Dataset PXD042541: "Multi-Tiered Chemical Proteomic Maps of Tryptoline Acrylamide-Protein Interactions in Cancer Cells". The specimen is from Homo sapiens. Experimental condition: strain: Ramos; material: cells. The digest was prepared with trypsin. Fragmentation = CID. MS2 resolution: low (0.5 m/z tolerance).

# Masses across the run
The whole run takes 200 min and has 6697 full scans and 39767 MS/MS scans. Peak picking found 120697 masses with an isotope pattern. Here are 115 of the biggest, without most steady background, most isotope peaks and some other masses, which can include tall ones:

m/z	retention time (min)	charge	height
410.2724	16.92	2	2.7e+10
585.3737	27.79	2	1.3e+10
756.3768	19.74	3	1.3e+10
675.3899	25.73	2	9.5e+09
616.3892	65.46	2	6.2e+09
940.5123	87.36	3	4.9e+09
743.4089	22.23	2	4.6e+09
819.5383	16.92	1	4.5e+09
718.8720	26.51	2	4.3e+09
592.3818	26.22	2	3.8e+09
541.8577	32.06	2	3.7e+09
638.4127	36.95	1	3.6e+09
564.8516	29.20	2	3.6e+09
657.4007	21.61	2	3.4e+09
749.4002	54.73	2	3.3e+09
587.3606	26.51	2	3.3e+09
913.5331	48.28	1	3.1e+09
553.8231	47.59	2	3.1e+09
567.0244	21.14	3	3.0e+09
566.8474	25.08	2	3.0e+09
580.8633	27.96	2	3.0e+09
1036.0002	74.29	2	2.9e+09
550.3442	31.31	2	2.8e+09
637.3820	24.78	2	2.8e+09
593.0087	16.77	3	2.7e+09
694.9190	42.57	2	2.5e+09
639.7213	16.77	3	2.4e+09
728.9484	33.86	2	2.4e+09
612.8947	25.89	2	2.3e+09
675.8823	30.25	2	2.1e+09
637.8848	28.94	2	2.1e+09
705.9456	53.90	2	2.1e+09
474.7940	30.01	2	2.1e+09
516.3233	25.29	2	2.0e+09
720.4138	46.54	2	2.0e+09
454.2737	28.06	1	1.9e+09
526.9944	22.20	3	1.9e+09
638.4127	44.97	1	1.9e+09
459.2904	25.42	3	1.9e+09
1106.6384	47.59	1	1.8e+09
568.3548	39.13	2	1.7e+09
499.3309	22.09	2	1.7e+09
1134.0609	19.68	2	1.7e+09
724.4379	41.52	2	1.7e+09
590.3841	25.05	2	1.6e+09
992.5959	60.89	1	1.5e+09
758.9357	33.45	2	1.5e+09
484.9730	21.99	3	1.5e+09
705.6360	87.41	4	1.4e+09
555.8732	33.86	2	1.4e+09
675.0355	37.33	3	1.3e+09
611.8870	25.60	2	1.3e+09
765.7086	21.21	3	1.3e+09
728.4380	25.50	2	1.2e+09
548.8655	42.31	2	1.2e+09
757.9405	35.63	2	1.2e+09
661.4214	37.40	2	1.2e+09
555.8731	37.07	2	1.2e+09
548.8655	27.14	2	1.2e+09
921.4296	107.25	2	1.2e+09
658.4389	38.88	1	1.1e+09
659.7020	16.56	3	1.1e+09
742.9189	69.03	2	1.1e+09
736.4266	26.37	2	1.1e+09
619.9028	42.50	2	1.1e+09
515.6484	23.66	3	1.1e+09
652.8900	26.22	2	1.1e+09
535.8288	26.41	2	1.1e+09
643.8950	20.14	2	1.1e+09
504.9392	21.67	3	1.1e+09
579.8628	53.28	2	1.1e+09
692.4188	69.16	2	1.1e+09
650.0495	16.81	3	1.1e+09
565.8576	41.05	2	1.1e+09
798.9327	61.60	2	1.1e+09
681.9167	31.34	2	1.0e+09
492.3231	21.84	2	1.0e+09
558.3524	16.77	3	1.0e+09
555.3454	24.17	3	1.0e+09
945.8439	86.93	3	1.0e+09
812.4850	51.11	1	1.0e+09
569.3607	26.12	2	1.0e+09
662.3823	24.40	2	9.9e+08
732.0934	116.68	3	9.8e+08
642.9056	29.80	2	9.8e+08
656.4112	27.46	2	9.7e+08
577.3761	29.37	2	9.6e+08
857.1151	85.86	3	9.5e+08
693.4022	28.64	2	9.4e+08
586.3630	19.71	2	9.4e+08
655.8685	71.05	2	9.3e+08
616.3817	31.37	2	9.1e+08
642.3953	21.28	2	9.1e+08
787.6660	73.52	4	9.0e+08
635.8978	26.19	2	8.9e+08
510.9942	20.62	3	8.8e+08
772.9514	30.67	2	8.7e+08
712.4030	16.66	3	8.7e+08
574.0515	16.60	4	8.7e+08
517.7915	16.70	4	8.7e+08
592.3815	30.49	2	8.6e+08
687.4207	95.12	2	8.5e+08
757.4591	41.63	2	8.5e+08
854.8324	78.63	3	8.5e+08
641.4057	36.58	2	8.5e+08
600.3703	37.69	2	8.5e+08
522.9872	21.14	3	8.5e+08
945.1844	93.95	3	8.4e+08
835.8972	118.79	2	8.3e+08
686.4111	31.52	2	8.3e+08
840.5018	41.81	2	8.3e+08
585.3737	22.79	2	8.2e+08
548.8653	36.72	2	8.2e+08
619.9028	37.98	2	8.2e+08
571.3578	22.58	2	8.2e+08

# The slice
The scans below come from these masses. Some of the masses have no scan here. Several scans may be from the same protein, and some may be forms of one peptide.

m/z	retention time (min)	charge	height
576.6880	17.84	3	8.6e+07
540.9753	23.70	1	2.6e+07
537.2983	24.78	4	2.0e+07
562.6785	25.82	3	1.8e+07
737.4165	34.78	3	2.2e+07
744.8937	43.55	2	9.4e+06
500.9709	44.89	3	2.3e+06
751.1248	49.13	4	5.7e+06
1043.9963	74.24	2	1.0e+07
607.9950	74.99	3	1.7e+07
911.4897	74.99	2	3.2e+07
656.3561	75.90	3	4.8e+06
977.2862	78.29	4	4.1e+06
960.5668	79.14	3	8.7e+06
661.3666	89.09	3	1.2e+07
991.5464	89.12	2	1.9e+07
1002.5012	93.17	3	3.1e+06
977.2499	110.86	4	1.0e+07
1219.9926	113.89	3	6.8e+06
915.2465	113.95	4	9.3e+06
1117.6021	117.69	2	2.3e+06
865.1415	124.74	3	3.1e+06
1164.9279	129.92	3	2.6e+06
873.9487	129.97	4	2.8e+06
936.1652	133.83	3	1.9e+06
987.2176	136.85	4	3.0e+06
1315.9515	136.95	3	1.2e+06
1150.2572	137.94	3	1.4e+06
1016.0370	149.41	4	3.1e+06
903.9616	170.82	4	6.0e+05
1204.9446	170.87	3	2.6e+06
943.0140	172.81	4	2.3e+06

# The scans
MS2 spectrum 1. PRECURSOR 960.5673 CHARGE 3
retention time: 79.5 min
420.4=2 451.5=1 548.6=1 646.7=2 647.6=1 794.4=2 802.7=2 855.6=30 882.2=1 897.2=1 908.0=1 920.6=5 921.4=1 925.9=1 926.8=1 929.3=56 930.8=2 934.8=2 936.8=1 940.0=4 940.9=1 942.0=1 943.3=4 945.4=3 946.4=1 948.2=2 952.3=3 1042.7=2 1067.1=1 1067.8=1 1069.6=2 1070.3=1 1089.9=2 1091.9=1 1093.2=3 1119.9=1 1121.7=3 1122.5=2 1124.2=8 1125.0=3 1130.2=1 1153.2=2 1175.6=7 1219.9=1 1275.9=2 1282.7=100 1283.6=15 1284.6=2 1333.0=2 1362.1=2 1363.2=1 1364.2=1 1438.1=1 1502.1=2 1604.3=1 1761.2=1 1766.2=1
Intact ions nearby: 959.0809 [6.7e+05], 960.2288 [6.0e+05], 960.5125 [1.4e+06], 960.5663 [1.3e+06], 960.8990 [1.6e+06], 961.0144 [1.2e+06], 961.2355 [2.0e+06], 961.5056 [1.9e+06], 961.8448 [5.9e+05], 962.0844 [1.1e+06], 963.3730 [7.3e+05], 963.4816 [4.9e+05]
Putative IDs: unknown

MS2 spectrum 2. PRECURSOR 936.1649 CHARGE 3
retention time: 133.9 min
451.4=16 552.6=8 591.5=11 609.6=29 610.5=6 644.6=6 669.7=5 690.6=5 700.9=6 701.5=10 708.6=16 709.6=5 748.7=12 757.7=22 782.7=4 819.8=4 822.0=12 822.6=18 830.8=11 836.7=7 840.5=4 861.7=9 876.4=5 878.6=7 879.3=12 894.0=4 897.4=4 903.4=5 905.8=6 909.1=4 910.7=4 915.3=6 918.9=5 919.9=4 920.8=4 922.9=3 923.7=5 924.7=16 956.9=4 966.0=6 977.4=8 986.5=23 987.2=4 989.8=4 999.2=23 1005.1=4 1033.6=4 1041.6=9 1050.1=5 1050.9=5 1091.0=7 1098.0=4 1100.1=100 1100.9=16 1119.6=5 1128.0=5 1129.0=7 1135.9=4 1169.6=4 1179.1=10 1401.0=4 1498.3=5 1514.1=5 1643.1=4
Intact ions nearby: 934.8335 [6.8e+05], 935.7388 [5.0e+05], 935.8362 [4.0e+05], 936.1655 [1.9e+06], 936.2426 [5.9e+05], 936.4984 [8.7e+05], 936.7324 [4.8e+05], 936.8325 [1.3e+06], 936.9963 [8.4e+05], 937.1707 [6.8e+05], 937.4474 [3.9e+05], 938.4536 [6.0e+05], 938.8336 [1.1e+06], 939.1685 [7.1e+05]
Putative IDs:
1) [TMTpro]-GTSNMSFEELLELQSQVGTK[TMTpro]	99%
Source protein: Ribosomal RNA processing protein 36 homolog (RRP36, Q96EU6)
Marked peaks:
* 451.4 = y1
* 552.6 = y2
* 591.5 = y3-18
* 609.6 = y3
* 610.5 = y3 13C
* 690.6 = y4-18
* 700.9 = b10(2+)
* 708.6 = y4
* 709.6 = y4 13C
* 748.7 = b11-18(2+)
* 757.7 = b11(2+)
* 822.0 = b12(2+)
* 836.7 = y5
* 878.6 = b13(2+)
* 923.7 = y6
* 986.5 = b15(2+)
* 1050.1 = b16(2+)
* 1514.1 = b11

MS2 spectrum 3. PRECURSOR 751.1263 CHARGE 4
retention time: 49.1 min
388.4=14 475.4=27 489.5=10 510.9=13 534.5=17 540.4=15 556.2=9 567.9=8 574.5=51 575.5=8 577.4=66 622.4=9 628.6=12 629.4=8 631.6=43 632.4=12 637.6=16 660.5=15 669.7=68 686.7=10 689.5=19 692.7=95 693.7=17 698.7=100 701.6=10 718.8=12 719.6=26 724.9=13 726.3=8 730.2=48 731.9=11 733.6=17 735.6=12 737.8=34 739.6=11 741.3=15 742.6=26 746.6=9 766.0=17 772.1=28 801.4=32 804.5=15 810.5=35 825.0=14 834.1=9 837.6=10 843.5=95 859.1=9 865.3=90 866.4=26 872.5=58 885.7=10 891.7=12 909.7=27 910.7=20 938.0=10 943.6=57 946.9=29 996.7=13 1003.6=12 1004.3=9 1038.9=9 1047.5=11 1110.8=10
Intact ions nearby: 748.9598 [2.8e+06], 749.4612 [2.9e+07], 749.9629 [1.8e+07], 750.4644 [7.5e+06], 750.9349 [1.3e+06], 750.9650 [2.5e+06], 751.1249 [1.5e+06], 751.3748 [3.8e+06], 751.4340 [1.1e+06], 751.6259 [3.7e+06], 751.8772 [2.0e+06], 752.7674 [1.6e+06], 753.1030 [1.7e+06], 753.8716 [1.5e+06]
Putative IDs:
1) [TMTpro]-N[Deamidated]GLHRPVSTDFAQYNSYGDVSGGVR	80%
2) [TMTpro]-NGLHR[Deamidated]PVSTDFAQYNSYGDVSGGVR	5%
These differ only in where the modification sits.
Source protein: Actin-binding LIM protein 1 (ABLIM1, O14639)
Marked peaks (top candidate):
* 388.4 = y4
* 475.4 = y5
* 574.5 = y6
* 575.5 = y6 13C
* 577.4 = b13(3+)
* 631.6 = b14(3+)
* 637.6 = y12(2+)
* 669.7 = b15(3+)
* 689.5 = y7
* 698.7 = b16(3+)
* 701.6 = y13(2+)
* 746.6 = y8
* 801.4 = b12(2+)
* 810.5 = y15(2+)
* 843.5 = b20(3+)
* 865.3 = b13(2+)
* 872.5 = b21(3+)
* 909.7 = y9 or y17-18(2+)
* 943.6 = b24(3+)
* 946.9 = b14(2+)
* 996.7 = y10
* 1047.5 = b16(2+)
* 1110.8 = y11

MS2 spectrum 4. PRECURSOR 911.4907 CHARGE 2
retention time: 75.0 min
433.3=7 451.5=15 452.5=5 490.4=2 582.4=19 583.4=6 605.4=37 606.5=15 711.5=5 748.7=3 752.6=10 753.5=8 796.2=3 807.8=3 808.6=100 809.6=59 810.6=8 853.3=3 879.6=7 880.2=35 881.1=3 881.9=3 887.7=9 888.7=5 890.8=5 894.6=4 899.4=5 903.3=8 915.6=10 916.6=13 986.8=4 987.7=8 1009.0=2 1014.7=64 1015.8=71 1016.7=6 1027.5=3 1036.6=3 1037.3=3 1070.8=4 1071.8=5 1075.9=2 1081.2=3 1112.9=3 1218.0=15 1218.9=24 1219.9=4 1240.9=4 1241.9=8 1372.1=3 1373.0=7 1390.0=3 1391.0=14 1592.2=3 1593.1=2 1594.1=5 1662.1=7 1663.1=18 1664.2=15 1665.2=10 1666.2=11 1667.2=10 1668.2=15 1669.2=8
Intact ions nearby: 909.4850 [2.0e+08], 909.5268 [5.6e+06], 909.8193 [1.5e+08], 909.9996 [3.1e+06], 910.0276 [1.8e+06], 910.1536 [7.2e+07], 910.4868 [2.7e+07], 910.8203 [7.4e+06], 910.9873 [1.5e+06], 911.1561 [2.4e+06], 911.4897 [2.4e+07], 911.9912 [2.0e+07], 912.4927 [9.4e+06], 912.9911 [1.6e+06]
Putative IDs:
1) [TMTpro]-QGDFYVPEMK[TMTpro]	99%
Source protein: Testis-expressed protein 264 (TEX264, Q9Y6I9)
Marked peaks:
* 433.3 = b1
* 451.5 = y1
* 452.5 = y1 13C
* 490.4 = b2
* 582.4 = y2
* 583.4 = y2 13C
* 605.4 = b3
* 606.5 = b3 13C
* 711.5 = y3
* 752.6 = b4
* 808.6 = y4
* 809.6 = y4 13C
* 915.6 = b5
* 986.8 = a6
* 1014.7 = b6
* 1070.8 = y6
* 1218.0 = y7
* 1240.9 = b8
* 1390.0 = y9

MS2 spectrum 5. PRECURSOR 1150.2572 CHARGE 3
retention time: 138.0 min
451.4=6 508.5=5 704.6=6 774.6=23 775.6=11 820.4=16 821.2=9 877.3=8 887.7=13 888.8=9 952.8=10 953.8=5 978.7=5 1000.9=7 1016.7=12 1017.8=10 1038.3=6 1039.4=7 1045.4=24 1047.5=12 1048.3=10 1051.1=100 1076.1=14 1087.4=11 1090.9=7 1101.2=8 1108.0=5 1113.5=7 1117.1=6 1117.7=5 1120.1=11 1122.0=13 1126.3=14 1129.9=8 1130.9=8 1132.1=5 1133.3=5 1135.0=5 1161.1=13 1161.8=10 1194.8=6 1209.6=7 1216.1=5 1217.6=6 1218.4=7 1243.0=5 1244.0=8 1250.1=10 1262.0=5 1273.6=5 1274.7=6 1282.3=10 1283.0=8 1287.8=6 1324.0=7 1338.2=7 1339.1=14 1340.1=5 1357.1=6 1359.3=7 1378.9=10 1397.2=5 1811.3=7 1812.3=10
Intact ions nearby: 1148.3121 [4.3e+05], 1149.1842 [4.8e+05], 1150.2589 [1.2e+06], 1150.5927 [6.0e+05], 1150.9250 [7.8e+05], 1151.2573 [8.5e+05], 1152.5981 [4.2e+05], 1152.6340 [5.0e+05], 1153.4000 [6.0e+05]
Putative IDs:
1) [TMTpro]-TANITFSLNADDENPNANLLEIC[Carbamidomethyl]YK[TMTpro]	99%
Source protein: Serine/threonine-protein phosphatase 6 regulatory subunit 1 (PPP6R1, Q9UPN7)
Marked peaks:
* 451.4 = y1
* 704.6 = b4
* 774.6 = y3
* 775.6 = y3 13C
* 820.4 = y11(2+)
* 877.3 = y12(2+)
* 887.7 = y4
* 888.8 = y4 13C
* 952.8 = b6
* 953.8 = b6 13C
* 1016.7 = y5
* 1038.3 = b17-18(2+)
* 1047.5 = b17(2+)
* 1129.9 = y6
* 1161.1 = b19(2+)
* 1217.6 = b20(2+)
* 1243.0 = y7
* 1357.1 = y8

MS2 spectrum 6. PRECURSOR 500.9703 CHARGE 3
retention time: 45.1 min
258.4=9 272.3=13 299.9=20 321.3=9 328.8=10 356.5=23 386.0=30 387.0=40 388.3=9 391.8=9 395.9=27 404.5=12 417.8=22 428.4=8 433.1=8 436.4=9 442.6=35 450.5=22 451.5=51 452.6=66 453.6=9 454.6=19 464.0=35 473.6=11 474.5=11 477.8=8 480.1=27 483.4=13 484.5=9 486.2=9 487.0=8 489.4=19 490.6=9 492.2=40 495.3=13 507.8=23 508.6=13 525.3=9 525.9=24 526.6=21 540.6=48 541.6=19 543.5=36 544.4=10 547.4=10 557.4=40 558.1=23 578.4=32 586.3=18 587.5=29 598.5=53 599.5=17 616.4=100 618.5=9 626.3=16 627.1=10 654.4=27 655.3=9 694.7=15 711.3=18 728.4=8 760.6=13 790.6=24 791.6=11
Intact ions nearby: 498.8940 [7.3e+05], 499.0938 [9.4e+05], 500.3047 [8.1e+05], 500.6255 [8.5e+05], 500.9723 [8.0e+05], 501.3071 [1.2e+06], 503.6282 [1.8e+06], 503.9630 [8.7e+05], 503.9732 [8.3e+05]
Putative IDs:
1) [TMTpro]-EAITAIM[Oxidation]K[TMTpro]	45%
2) anything else	55%
Source protein: Zinc finger protein 638 (ZNF638, Q14966), if the peptide is right
Marked peaks:
* 387.0 = b5-18(2+)
* 391.8 = y4(2+)
* 395.9 = b5(2+)
* 442.6 = y5(2+)
* 451.5 = y1
* 452.6 = b6(2+)
* 495.3 = parent-18(3+)
* 598.5 = y2
* 599.5 = y2 13C
* 618.5 = b3
* 790.6 = b5
* 791.6 = b5 13C

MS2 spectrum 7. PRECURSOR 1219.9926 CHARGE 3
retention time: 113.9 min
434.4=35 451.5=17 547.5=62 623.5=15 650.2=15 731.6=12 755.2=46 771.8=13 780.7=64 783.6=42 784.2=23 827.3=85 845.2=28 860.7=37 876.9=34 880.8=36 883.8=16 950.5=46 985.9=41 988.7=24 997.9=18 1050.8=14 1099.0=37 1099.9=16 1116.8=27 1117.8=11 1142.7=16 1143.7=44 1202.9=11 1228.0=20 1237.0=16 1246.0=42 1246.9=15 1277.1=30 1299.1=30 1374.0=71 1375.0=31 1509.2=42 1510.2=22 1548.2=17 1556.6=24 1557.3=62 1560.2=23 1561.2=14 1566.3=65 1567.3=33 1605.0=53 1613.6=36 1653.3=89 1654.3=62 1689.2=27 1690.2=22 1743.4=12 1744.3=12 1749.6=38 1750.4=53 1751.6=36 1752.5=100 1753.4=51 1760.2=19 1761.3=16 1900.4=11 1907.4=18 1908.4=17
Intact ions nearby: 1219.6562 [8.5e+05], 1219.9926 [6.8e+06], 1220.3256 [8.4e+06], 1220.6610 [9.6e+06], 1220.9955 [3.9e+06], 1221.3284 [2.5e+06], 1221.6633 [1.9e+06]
Putative IDs:
1) [TMTpro]-ELPSEQQEQWEAFVSGPLAETNK[TMTpro]K[TMTpro]	99%
Source protein: Serine/threonine-protein phosphatase 6 regulatory subunit 1 (PPP6R1, Q9UPN7)
Marked peaks:
* 434.4 = b1
* 451.5 = y1
* 547.5 = b2
* 650.2 = y6(2+)
* 731.6 = b4
* 755.2 = y8(2+)
* 827.3 = y10(2+)
* 845.2 = b11(2+)
* 860.7 = b5
* 876.9 = y11(2+)
* 880.8 = b12(2+)
* 883.8 = y2
* 950.5 = y12(2+)
* 985.9 = y13(2+)
* 988.7 = b6
* 997.9 = y3
* 1099.0 = y4
* 1099.9 = y4 13C
* 1116.8 = b7
* 1117.8 = b7 13C
* 1228.0 = y5
* 1246.0 = b8
* 1246.9 = b8 13C
* 1299.1 = y6
* 1374.0 = b9
* 1375.0 = b9 13C
* 1509.2 = y8
* 1510.2 = y8 13C
* 1548.2 = y9-18 or y22-17(2+)
* 1556.6 = y22(2+)
* 1560.2 = b10
* 1561.2 = b10 13C
* 1566.3 = y9
* 1567.3 = y9 13C
* 1653.3 = y10
* 1654.3 = y10 13C
* 1689.2 = b11
* 1690.2 = b11 13C
* 1752.5 = y11
* 1753.4 = y11 13C
* 1760.2 = b12
* 1761.3 = b12 13C
* 1907.4 = b13
* 1908.4 = b13 13C

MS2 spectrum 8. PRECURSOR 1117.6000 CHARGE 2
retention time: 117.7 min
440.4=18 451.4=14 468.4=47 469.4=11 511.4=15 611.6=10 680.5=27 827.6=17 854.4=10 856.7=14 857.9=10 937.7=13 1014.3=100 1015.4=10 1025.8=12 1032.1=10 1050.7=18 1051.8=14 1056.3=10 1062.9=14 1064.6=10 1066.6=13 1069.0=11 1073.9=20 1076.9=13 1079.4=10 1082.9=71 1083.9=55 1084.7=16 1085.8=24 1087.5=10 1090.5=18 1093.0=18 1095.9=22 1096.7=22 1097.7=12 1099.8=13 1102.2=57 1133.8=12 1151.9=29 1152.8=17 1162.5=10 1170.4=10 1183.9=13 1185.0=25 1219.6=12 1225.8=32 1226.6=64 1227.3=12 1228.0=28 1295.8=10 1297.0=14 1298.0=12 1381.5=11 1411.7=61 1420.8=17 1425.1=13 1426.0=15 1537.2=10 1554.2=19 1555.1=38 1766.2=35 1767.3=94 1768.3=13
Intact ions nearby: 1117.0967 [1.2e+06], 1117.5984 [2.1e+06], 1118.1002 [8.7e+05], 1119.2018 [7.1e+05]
Putative IDs:
1) [TMTpro]-YPDEQLTPENMPLILR as its M+1 isotope	99%
Source protein: Zinc finger protein 638 (ZNF638, Q14966)
Marked peaks:
* 440.4 = a1
* 468.4 = b1
* 469.4 = b1 13C
* 611.6 = y5
* 680.5 = b3
* 856.7 = y7
* 937.7 = b5
* 1050.7 = b6
* 1051.8 = b6 13C
* 1082.9 = y9
* 1083.9 = y9 13C
* 1133.8 = b7-18
* 1151.9 = b7
* 1152.8 = b7 13C
* 1183.9 = y10
* 1297.0 = y11
* 1298.0 = y11 13C
* 1425.1 = y12
* 1554.2 = y13
* 1766.2 = y15

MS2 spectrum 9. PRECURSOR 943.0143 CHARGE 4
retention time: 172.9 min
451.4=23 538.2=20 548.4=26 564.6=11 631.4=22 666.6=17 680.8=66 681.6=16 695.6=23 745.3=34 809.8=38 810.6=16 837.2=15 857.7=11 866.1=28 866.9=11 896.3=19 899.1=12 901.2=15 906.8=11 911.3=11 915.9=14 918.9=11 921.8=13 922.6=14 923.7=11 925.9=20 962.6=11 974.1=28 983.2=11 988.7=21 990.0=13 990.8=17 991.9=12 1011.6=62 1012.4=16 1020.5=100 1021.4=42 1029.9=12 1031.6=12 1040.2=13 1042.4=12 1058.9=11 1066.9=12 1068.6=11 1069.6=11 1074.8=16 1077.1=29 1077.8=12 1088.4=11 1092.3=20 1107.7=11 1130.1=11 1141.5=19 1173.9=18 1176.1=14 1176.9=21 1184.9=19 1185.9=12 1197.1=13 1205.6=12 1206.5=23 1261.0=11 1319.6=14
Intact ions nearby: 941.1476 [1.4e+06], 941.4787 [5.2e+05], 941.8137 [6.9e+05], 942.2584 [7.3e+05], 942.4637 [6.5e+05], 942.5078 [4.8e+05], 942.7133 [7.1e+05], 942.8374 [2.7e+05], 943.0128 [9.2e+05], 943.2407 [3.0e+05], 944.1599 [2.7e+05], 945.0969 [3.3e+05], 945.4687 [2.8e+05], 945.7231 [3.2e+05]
Putative IDs:
1) [TMTpro]-LVTVDEIGEVEELPLNESADITFATLNTK[TMTpro]	90%
Source protein: Zinc finger protein 638 (ZNF638, Q14966)
Marked peaks:
* 451.4 = y1
* 666.6 = y3
* 809.8 = b12(2+)
* 1020.5 = y16(2+)
* 1074.8 = b7
* 1141.5 = y18(2+)
* 1205.6 = y19(2+)

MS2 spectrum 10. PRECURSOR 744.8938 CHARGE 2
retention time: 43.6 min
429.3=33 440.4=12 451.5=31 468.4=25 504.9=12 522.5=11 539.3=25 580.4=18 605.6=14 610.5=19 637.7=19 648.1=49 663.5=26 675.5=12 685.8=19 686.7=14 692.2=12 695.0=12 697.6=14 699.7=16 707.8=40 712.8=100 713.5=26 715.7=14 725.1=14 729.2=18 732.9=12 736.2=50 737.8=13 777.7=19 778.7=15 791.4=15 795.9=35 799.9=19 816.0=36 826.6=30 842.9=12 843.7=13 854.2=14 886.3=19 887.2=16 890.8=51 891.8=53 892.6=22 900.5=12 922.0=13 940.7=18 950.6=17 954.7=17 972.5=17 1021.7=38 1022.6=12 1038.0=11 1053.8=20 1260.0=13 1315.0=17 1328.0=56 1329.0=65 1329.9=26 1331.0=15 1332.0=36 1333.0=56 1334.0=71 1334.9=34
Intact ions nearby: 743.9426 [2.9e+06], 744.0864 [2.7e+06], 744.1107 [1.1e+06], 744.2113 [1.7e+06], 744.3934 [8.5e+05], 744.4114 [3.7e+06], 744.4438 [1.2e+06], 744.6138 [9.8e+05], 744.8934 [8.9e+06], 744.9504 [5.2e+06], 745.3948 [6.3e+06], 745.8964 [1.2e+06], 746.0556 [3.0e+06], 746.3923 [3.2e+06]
Putative IDs:
1) [TMTpro]-YAASENIFNR	99%
Source protein: Serine/threonine-protein phosphatase 4 regulatory subunit 1 (PPP4R1, Q8TF05)
Marked peaks:
* 440.4 = a1 or y7(2+)
* 468.4 = b1
* 539.3 = b2
* 610.5 = b3
* 663.5 = y5
* 697.6 = b4
* 736.2 = parent-18(2+)
* 826.6 = b5
* 940.7 = b6
* 950.6 = y8
* 1021.7 = y9
* 1022.6 = y9 13C
* 1053.8 = b7
* 1315.0 = b9

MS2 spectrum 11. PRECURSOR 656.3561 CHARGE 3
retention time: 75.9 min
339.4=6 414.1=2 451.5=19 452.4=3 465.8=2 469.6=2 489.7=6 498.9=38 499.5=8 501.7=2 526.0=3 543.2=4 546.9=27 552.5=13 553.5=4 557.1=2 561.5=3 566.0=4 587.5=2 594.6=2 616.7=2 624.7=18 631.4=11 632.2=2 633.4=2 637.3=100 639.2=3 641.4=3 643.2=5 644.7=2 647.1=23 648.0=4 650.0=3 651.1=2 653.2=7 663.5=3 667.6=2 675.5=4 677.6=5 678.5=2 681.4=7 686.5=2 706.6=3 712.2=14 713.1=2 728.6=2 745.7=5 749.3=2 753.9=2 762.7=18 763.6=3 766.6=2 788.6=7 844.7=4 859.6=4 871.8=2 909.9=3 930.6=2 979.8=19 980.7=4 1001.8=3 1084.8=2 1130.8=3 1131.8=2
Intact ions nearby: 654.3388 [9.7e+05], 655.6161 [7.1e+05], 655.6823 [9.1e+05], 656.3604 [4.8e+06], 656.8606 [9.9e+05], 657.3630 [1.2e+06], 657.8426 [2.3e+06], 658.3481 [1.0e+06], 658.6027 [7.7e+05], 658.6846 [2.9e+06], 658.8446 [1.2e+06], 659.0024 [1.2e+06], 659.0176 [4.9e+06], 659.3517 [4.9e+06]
Putative IDs: unknown

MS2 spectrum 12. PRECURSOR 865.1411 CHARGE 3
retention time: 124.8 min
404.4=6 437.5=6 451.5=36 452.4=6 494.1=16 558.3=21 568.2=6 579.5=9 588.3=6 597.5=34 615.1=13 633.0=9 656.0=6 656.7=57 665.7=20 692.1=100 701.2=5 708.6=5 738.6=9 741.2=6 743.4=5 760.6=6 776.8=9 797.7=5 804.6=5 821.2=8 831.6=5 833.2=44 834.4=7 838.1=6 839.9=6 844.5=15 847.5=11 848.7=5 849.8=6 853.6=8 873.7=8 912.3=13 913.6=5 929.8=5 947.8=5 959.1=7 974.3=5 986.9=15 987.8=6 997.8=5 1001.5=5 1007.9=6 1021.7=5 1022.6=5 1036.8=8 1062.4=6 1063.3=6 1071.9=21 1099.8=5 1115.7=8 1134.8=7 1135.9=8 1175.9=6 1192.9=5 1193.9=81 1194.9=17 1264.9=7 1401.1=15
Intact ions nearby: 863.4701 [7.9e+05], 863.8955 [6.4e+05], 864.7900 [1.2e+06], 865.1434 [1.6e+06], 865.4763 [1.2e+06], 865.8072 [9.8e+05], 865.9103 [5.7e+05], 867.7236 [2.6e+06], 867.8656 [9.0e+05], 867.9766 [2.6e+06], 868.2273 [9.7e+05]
Putative IDs:
1) [TMTpro]-VC[Carbamidomethyl]PVLIELTAPDSNDDVK[TMTpro]	99%
Source protein: Serine/threonine-protein phosphatase 4 regulatory subunit 1 (PPP4R1, Q8TF05)
Marked peaks:
* 404.4 = b1
* 451.5 = y1
* 452.4 = y1 13C
* 494.1 = b6(2+)
* 597.5 = y8(2+)
* 615.1 = b8(2+)
* 633.0 = y9(2+)
* 656.7 = b9-18(2+)
* 665.7 = y3 or b9(2+)
* 692.1 = b10-18(2+)
* 701.2 = b10(2+)
* 760.6 = b4
* 804.6 = y12(2+)
* 873.7 = b5
* 986.9 = b6
* 987.8 = b6 13C
* 1175.9 = y8-18
* 1193.9 = y8
* 1194.9 = y8 13C
* 1264.9 = y9
* 1401.1 = b10

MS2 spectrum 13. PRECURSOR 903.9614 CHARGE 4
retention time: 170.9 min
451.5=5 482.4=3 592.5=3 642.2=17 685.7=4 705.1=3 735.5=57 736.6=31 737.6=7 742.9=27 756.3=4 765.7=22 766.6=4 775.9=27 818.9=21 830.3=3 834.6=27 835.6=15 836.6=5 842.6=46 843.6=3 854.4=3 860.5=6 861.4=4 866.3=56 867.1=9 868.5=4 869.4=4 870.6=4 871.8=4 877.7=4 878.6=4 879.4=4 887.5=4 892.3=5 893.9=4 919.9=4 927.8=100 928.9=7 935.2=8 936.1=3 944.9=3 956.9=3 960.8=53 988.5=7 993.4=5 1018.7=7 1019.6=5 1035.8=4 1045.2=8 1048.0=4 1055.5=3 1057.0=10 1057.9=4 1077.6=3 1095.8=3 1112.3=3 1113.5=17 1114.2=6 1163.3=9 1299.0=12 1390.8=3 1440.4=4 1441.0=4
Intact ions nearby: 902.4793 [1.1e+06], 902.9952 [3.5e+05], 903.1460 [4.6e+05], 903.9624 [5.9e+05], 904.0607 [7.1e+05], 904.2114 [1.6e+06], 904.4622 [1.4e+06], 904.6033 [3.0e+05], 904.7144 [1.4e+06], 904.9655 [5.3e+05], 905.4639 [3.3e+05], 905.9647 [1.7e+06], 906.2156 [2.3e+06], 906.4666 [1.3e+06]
Putative IDs:
1) [TMTpro]-SLRDDYEVSC[Carbamidomethyl]PELDQLVEAALAVPGVYGSR	90%
Source protein: Galactokinase (GALK1, P51570)
Marked peaks:
* 482.4 = y4
* 642.2 = b8(2+)
* 735.5 = y7
* 736.6 = y7 13C
* 742.9 = y15-18(2+) or y15-17(2+)
* 765.7 = b10(2+)
* 834.6 = y8
* 835.6 = y8 13C
* 887.5 = y9-18
* 1018.7 = y10
* 1019.6 = y10 13C
* 1113.5 = b16(2+)

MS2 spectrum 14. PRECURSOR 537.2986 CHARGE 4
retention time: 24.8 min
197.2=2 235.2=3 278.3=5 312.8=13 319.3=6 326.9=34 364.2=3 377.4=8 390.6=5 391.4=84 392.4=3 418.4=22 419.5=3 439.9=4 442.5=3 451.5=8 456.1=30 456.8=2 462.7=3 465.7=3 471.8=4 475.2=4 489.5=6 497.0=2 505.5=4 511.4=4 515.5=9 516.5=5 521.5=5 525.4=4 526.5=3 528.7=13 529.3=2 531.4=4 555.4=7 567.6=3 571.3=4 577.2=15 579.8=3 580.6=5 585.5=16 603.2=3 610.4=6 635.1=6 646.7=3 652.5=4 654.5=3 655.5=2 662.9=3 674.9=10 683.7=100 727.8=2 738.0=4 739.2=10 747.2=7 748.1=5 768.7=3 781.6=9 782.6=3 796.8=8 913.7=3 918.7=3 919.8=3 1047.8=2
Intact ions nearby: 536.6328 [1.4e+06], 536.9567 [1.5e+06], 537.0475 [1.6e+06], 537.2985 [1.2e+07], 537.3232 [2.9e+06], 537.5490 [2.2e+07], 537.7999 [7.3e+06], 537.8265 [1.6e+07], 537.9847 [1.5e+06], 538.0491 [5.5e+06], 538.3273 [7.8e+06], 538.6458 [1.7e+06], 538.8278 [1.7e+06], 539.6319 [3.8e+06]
Putative IDs:
1) [TMTpro]-IPHEPVINSSNVHVGSR	99%
Source protein: Zinc finger protein 638 (ZNF638, Q14966)
Marked peaks:
* 319.3 = y3
* 326.9 = b3(2+)
* 391.4 = b4(2+)
* 418.4 = y4 or b1
* 456.1 = y13(3+)
* 515.5 = b2
* 528.7 = y10(2+)
* 555.4 = y5
* 585.5 = y11(2+)
* 635.1 = y12(2+)
* 646.7 = b9(2+)
* 652.5 = b3
* 654.5 = y6
* 683.7 = y13(2+)
* 739.2 = y14-18(2+)
* 747.2 = b11(2+)
* 781.6 = b4
* 782.6 = b4 13C
* 796.8 = b12(2+)

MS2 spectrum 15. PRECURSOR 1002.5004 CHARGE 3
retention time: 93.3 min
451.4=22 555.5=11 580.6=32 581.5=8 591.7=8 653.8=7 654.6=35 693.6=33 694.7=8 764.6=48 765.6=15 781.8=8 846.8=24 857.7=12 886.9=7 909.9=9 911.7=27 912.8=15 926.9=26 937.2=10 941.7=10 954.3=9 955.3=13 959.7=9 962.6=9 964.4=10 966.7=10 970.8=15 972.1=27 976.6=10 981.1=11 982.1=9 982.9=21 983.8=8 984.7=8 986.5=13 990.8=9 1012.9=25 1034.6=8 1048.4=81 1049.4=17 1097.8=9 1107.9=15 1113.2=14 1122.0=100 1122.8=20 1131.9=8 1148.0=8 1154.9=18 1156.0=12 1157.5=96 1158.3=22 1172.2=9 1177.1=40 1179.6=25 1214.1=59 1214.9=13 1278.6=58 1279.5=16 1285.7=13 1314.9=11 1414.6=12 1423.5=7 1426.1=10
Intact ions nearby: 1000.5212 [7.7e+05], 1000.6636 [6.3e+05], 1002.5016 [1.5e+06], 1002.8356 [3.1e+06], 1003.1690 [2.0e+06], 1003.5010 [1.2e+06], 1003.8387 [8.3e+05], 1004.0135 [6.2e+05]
Putative IDs:
1) [TMTpro]-IHVPASGYC[Carbamidomethyl]C[Carbamidomethyl]LEC[Carbamidomethyl]GDAFALEK[TMTpro]	99%
Source protein: Zinc finger protein 592 (ZNF592, Q92610)
Marked peaks:
* 451.4 = y1
* 555.5 = b2
* 580.6 = y2
* 581.5 = y2 13C
* 654.6 = b3
* 693.6 = y3
* 694.7 = y3 13C
* 764.6 = y4
* 765.6 = y4 13C
* 781.8 = b11(2+)
* 846.8 = b12(2+)
* 911.7 = y5
* 912.8 = y5 13C
* 955.3 = b14(2+)
* 966.7 = b7
* 1012.9 = b15(2+)
* 1048.4 = b16(2+)
* 1097.8 = y7
* 1122.0 = b17(2+)
* 1154.9 = y8
* 1156.0 = y8 13C
* 1278.6 = b20(2+)
* 1314.9 = y9

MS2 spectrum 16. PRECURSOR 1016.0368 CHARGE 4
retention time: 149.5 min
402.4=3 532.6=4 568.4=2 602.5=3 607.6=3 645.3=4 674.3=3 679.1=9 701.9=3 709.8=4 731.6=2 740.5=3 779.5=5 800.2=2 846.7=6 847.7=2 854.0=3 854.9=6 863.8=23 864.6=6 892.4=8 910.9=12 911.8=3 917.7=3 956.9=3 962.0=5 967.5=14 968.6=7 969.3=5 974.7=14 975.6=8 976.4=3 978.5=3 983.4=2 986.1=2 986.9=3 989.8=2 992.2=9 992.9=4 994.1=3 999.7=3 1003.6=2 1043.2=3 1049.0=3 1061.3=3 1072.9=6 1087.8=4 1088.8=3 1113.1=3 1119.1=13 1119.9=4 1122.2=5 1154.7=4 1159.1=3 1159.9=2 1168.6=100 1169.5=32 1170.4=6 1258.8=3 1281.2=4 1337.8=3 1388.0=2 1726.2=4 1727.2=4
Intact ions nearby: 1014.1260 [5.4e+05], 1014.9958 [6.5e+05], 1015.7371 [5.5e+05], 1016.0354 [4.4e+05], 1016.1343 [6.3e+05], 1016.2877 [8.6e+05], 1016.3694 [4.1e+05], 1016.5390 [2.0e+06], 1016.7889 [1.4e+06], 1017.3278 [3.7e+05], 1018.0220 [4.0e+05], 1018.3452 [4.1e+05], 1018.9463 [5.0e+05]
Putative IDs: not identified

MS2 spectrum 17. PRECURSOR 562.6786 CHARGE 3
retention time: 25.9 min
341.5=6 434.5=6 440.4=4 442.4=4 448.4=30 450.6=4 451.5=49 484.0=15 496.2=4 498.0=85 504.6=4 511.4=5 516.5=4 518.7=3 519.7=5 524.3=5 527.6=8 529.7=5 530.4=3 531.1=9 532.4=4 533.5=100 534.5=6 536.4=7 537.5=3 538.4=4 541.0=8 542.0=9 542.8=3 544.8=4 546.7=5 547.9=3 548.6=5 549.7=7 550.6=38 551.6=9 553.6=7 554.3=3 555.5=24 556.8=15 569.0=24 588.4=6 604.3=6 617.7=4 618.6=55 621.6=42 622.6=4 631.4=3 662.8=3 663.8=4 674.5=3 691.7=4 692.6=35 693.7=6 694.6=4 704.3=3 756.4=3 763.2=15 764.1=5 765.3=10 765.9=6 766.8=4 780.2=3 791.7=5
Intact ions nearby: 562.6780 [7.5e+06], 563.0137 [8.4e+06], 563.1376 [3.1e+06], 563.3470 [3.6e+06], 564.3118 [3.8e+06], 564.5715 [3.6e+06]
Putative IDs:
1) [TMTpro]-IHPGGEVAAVK[TMTpro]	99%
Source protein: Major facilitator superfamily domain-containing protein 10 (MFSD10, Q14728)
Marked peaks:
* 448.4 = b6(2+)
* 451.5 = y1
* 498.0 = b7(2+)
* 527.6 = a2
* 533.5 = b8(2+)
* 550.6 = y2
* 551.6 = y2 13C
* 555.5 = b2
* 556.8 = parent-18(3+)
* 569.0 = b9(2+)
* 618.6 = b10(2+)
* 621.6 = y3
* 622.6 = y3 13C
* 692.6 = y4
* 693.7 = y4 13C
* 791.7 = y5

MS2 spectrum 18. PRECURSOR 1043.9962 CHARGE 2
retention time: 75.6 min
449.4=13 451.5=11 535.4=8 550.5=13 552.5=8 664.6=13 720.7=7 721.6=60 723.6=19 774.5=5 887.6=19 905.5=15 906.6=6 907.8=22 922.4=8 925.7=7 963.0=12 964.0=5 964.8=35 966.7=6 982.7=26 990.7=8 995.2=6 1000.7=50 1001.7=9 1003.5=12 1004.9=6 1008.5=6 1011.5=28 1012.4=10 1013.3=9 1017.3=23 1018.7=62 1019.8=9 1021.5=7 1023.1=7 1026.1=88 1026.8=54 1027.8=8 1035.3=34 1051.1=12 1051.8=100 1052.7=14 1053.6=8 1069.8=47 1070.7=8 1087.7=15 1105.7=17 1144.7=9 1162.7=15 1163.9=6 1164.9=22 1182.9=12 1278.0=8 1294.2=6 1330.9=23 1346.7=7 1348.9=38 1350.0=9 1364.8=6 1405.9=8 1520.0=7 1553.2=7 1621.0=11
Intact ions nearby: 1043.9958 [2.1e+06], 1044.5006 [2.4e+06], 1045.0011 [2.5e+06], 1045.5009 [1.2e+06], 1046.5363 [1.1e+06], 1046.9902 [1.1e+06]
Putative IDs: no reliable match

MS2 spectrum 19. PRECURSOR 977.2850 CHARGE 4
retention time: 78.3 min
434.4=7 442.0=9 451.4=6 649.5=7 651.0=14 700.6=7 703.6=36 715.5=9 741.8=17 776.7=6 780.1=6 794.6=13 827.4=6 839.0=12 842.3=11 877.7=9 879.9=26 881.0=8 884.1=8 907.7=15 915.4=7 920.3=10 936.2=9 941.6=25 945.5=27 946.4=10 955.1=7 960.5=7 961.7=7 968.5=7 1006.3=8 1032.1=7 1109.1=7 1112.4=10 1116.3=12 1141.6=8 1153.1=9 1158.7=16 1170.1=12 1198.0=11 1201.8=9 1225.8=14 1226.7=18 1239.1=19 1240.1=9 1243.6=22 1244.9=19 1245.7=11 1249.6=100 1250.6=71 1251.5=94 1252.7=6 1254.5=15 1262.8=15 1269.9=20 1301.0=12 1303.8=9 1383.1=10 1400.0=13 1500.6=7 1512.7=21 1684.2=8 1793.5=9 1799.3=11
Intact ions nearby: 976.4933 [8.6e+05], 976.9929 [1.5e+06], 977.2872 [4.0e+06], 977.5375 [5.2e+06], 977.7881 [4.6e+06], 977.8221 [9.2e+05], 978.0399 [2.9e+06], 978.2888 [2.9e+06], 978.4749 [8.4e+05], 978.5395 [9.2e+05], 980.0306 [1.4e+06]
Putative IDs:
1) [TMTpro]-ESSSVLSC[Carbamidomethyl]DISVDDK[TMTpro]YIVTGSGDK[TMTpro]K[TMTpro]	99%
Source protein: Transducin-like enhancer protein 1 (TLE1, Q04724) (or a close relative)
Marked peaks:
* 434.4 = b1
* 451.4 = y1
* 651.0 = y7(2+)
* 700.6 = y8(2+)
* 794.6 = b5
* 842.3 = y15(3+) or b13(2+)
* 907.7 = b6
* 1112.4 = y12(2+)
* 1116.3 = b15(2+)
* 1158.7 = y24(3+)
* 1170.1 = y13(2+)
* 1198.0 = b16(2+)
* 1254.5 = b17(2+)
* 1262.8 = y15(2+)
* 1269.9 = b9
* 1301.0 = y7
* 1303.8 = b18(2+)
* 1400.0 = y8
* 1500.6 = y19(2+)
* 1512.7 = b23(2+)

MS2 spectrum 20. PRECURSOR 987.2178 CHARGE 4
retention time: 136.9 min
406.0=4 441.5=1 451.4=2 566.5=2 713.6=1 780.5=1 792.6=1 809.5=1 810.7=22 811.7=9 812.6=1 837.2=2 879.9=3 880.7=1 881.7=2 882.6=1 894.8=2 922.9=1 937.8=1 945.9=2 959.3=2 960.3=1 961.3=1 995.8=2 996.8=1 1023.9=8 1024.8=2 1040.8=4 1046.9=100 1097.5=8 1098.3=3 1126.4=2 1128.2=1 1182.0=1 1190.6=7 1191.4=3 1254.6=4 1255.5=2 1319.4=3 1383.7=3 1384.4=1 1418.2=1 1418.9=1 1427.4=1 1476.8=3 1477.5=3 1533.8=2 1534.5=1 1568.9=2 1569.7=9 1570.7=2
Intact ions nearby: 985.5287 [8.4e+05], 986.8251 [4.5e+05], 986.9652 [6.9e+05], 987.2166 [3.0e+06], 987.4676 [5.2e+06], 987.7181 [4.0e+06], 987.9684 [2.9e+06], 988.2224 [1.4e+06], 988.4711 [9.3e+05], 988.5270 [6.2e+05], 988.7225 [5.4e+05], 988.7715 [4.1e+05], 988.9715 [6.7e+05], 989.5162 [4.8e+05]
Putative IDs:
1) [TMTpro]-MTSAFIDHFGFNDEEFGEQEESVNAPFDK[TMTpro]	90%
Source protein: Serine/threonine-protein phosphatase 6 regulatory subunit 1 (PPP6R1, Q9UPN7)
Marked peaks:
* 406.0 = y4(2+)
* 451.4 = y1
* 566.5 = y2
* 810.7 = y4
* 811.7 = y4 13C
* 881.7 = y5
* 882.6 = y5 13C
* 959.3 = b14(2+)
* 1023.9 = b15(2+)

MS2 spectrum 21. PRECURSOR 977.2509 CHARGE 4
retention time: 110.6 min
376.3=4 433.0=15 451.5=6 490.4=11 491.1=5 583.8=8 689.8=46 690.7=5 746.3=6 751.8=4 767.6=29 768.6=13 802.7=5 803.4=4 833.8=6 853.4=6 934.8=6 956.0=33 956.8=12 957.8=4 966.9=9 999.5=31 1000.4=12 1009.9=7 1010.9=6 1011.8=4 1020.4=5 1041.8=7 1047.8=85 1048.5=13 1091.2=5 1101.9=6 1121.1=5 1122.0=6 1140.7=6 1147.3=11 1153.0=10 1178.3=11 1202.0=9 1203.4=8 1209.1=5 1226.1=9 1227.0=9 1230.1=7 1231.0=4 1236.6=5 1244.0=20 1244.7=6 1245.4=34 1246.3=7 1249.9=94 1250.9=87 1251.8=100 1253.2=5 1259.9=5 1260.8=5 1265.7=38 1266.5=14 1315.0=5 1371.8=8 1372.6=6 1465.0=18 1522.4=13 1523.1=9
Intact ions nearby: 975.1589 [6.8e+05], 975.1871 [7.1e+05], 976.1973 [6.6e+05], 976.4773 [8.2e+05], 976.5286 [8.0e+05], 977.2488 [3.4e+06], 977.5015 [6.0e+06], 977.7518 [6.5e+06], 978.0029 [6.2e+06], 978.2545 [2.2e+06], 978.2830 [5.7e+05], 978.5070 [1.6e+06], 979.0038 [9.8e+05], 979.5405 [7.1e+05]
Putative IDs:
1) [TMTpro]-AIYDIERPDLITYEPFYTSGYDDK[TMTpro]QER	99%
Source protein: Actin-binding LIM protein 1 (ABLIM1, O14639)
Marked peaks:
* 376.3 = b1
* 433.0 = y4(2+)
* 490.4 = y5(2+)
* 689.8 = b9(2+)
* 751.8 = y10(2+)
* 767.6 = b4
* 768.6 = b4 13C
* 934.8 = b13(2+)
* 966.9 = y21(3+)
* 999.5 = b14(2+)
* 1047.8 = b15(2+)
* 1121.1 = b16(2+)
* 1202.0 = b25(3+)
* 1253.2 = b18(2+)

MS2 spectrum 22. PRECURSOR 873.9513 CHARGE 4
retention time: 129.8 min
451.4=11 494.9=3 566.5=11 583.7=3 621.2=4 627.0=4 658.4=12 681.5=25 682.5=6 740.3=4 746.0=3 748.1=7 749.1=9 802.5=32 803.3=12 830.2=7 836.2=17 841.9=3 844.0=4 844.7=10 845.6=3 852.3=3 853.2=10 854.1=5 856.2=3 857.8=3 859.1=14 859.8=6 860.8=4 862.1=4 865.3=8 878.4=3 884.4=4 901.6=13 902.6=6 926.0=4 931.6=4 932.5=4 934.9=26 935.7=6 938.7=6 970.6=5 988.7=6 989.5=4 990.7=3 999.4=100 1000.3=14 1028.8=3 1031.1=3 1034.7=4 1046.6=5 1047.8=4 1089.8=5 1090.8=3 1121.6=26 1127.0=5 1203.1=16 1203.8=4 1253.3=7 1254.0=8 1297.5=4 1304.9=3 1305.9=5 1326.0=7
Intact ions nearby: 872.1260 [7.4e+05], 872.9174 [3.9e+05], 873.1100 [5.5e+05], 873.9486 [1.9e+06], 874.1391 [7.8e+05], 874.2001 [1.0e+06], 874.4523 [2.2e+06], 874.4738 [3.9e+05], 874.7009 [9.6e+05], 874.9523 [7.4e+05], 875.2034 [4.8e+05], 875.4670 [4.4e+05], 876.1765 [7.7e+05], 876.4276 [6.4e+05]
Relative to scan 21, the neutral mass is about 413.20 Da lighter. Shared peaks include that scan's b13(2+), b14(2+), b16(2+) and b18(2+).
Putative IDs:
1) [TMTpro]-AIYDIERPDLITYEPFYTSGYDDK[TMTpro]	99%
Source protein: Actin-binding LIM protein 1 (ABLIM1, O14639)
Marked peaks:
* 451.4 = y1 or y5(2+)
* 494.9 = y6(2+)
* 566.5 = y2
* 627.0 = y8(2+)
* 681.5 = y3
* 682.5 = y3 13C
* 746.0 = b10(2+)
* 749.1 = y10(2+)
* 802.5 = b11(2+)
* 844.7 = y4 or b12-17(2+)
* 853.2 = b12(2+)
* 901.6 = y5
* 902.6 = y5 13C
* 934.9 = b13(2+)
* 988.7 = y6
* 989.5 = y6 13C
* 999.4 = b14(2+)
* 1089.8 = y7
* 1090.8 = y7 13C
* 1121.6 = b16(2+)
* 1203.1 = b17(2+)
* 1253.3 = b18(2+)

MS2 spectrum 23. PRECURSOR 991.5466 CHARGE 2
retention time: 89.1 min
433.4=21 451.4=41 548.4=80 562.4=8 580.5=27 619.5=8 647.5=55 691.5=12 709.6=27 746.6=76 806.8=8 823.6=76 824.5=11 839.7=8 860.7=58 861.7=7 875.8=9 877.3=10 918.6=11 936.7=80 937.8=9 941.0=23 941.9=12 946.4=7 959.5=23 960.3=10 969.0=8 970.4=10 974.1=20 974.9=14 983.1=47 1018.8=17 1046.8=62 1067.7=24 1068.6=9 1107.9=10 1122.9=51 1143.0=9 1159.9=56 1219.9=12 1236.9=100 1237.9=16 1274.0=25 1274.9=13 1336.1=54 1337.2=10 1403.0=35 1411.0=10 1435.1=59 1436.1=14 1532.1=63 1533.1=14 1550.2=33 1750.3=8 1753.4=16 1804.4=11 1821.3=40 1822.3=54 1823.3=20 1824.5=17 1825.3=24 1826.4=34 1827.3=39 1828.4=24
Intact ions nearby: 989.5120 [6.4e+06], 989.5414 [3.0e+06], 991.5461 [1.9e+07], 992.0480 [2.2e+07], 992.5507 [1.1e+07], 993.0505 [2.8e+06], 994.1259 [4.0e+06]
Putative IDs:
1) [TMTpro]-QDVVNWLNEEK[TMTpro]	99%
Source protein: Serine/threonine-protein phosphatase 6 regulatory subunit 1 (PPP6R1, Q9UPN7)
Marked peaks:
* 433.4 = b1
* 451.4 = y1
* 548.4 = b2
* 580.5 = y2
* 619.5 = a3
* 647.5 = b3
* 691.5 = y3-18
* 709.6 = y3
* 746.6 = b4
* 806.8 = y4-17
* 823.6 = y4
* 824.5 = y4 13C
* 860.7 = b5
* 861.7 = b5 13C
* 936.7 = y5
* 937.8 = y5 13C
* 1018.8 = a6
* 1046.8 = b6
* 1122.9 = y6
* 1159.9 = b7
* 1219.9 = y7-17
* 1236.9 = y7
* 1237.9 = y7 13C
* 1274.0 = b8
* 1274.9 = b8 13C
* 1336.1 = y8
* 1337.2 = y8 13C
* 1403.0 = b9
* 1435.1 = y9
* 1436.1 = y9 13C
* 1532.1 = b10
* 1533.1 = b10 13C
* 1550.2 = y10

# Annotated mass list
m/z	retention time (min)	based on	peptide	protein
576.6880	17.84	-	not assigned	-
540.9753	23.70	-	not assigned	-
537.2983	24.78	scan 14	[TMTpro]-IPHEPVINSSNVHVGSR	ZNF638
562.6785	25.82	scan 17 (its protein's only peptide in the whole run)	[TMTpro]-IHPGGEVAAVK[TMTpro]	MFSD10 (rests on one peptide)
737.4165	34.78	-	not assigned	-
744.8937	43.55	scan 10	[TMTpro]-YAASENIFNR	PPP4R1
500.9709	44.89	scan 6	[TMTpro]-EAITAIM[Oxidation]K[TMTpro] (only a guess)	ZNF638, if the peptide is right
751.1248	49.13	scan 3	[TMTpro]-N[Deamidated]GLHRPVSTDFAQYNSYGDVSGGVR (site uncertain)	ABLIM1
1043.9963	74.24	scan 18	not assigned	-
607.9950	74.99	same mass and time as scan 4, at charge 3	[TMTpro]-QGDFYVPEMK[TMTpro]	TEX264
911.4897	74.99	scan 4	[TMTpro]-QGDFYVPEMK[TMTpro]	TEX264
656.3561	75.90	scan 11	not assigned	-
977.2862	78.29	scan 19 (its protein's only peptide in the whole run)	[TMTpro]-ESSSVLSC[Carbamidomethyl]DISVDDK[TMTpro]YIVTGSGDK[TMTpro]K[TMTpro]	TLE1 (or a close relative) (rests on one peptide)
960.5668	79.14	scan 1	not assigned	-
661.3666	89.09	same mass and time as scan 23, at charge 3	[TMTpro]-QDVVNWLNEEK[TMTpro]	PPP6R1
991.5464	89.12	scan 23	[TMTpro]-QDVVNWLNEEK[TMTpro]	PPP6R1
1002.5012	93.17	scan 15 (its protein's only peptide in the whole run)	[TMTpro]-IHVPASGYC[Carbamidomethyl]C[Carbamidomethyl]LEC[Carbamidomethyl]GDAFALEK[TMTpro]	ZNF592 (rests on one peptide)
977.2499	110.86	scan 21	[TMTpro]-AIYDIERPDLITYEPFYTSGYDDK[TMTpro]QER	ABLIM1
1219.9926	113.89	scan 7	[TMTpro]-ELPSEQQEQWEAFVSGPLAETNK[TMTpro]K[TMTpro]	PPP6R1
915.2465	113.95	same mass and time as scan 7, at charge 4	[TMTpro]-ELPSEQQEQWEAFVSGPLAETNK[TMTpro]K[TMTpro]	PPP6R1
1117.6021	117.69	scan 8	[TMTpro]-YPDEQLTPENMPLILR as its M+1 isotope	ZNF638
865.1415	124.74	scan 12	[TMTpro]-VC[Carbamidomethyl]PVLIELTAPDSNDDVK[TMTpro]	PPP4R1
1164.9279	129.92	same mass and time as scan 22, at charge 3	[TMTpro]-AIYDIERPDLITYEPFYTSGYDDK[TMTpro]	ABLIM1
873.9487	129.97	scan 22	[TMTpro]-AIYDIERPDLITYEPFYTSGYDDK[TMTpro]	ABLIM1
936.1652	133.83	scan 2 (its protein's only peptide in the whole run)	[TMTpro]-GTSNMSFEELLELQSQVGTK[TMTpro]	RRP36 (rests on one peptide)
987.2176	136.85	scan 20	[TMTpro]-MTSAFIDHFGFNDEEFGEQEESVNAPFDK[TMTpro]	PPP6R1
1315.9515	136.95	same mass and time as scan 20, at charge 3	[TMTpro]-MTSAFIDHFGFNDEEFGEQEESVNAPFDK[TMTpro]	PPP6R1
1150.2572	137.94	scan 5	[TMTpro]-TANITFSLNADDENPNANLLEIC[Carbamidomethyl]YK[TMTpro]	PPP6R1
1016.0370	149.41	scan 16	not assigned	-
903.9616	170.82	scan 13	[TMTpro]-SLRDDYEVSC[Carbamidomethyl]PELDQLVEAALAVPGVYGSR	GALK1
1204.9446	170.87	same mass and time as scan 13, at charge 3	[TMTpro]-SLRDDYEVSC[Carbamidomethyl]PELDQLVEAALAVPGVYGSR	GALK1
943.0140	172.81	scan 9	[TMTpro]-LVTVDEIGEVEELPLNESADITFATLNTK[TMTpro]	ZNF638

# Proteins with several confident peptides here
- Scans 3, 21 and 22: 3 peptides of Actin-binding LIM protein 1 (ABLIM1, O14639). These scans cover residues 394-420 and 662-686 of its 778 residues.
- Scans 5, 7, 20 and 23: 4 peptides of Serine/threonine-protein phosphatase 6 regulatory subunit 1 (PPP6R1, Q9UPN7). These scans cover residues 180-190, 493-516 and 561-614 of its 881 residues.
- Scans 8, 9 and 14: 3 peptides of Zinc finger protein 638 (ZNF638, Q14966). These scans cover residues 160-175, 351-367 and 1680-1708 of its 1978 residues. Scan 6 may belong here too.
- Scans 10 and 12: 2 peptides of Serine/threonine-protein phosphatase 4 regulatory subunit 1 (PPP4R1, Q8TF05). These scans cover residues 54-63 and 173-190 of its 950 residues.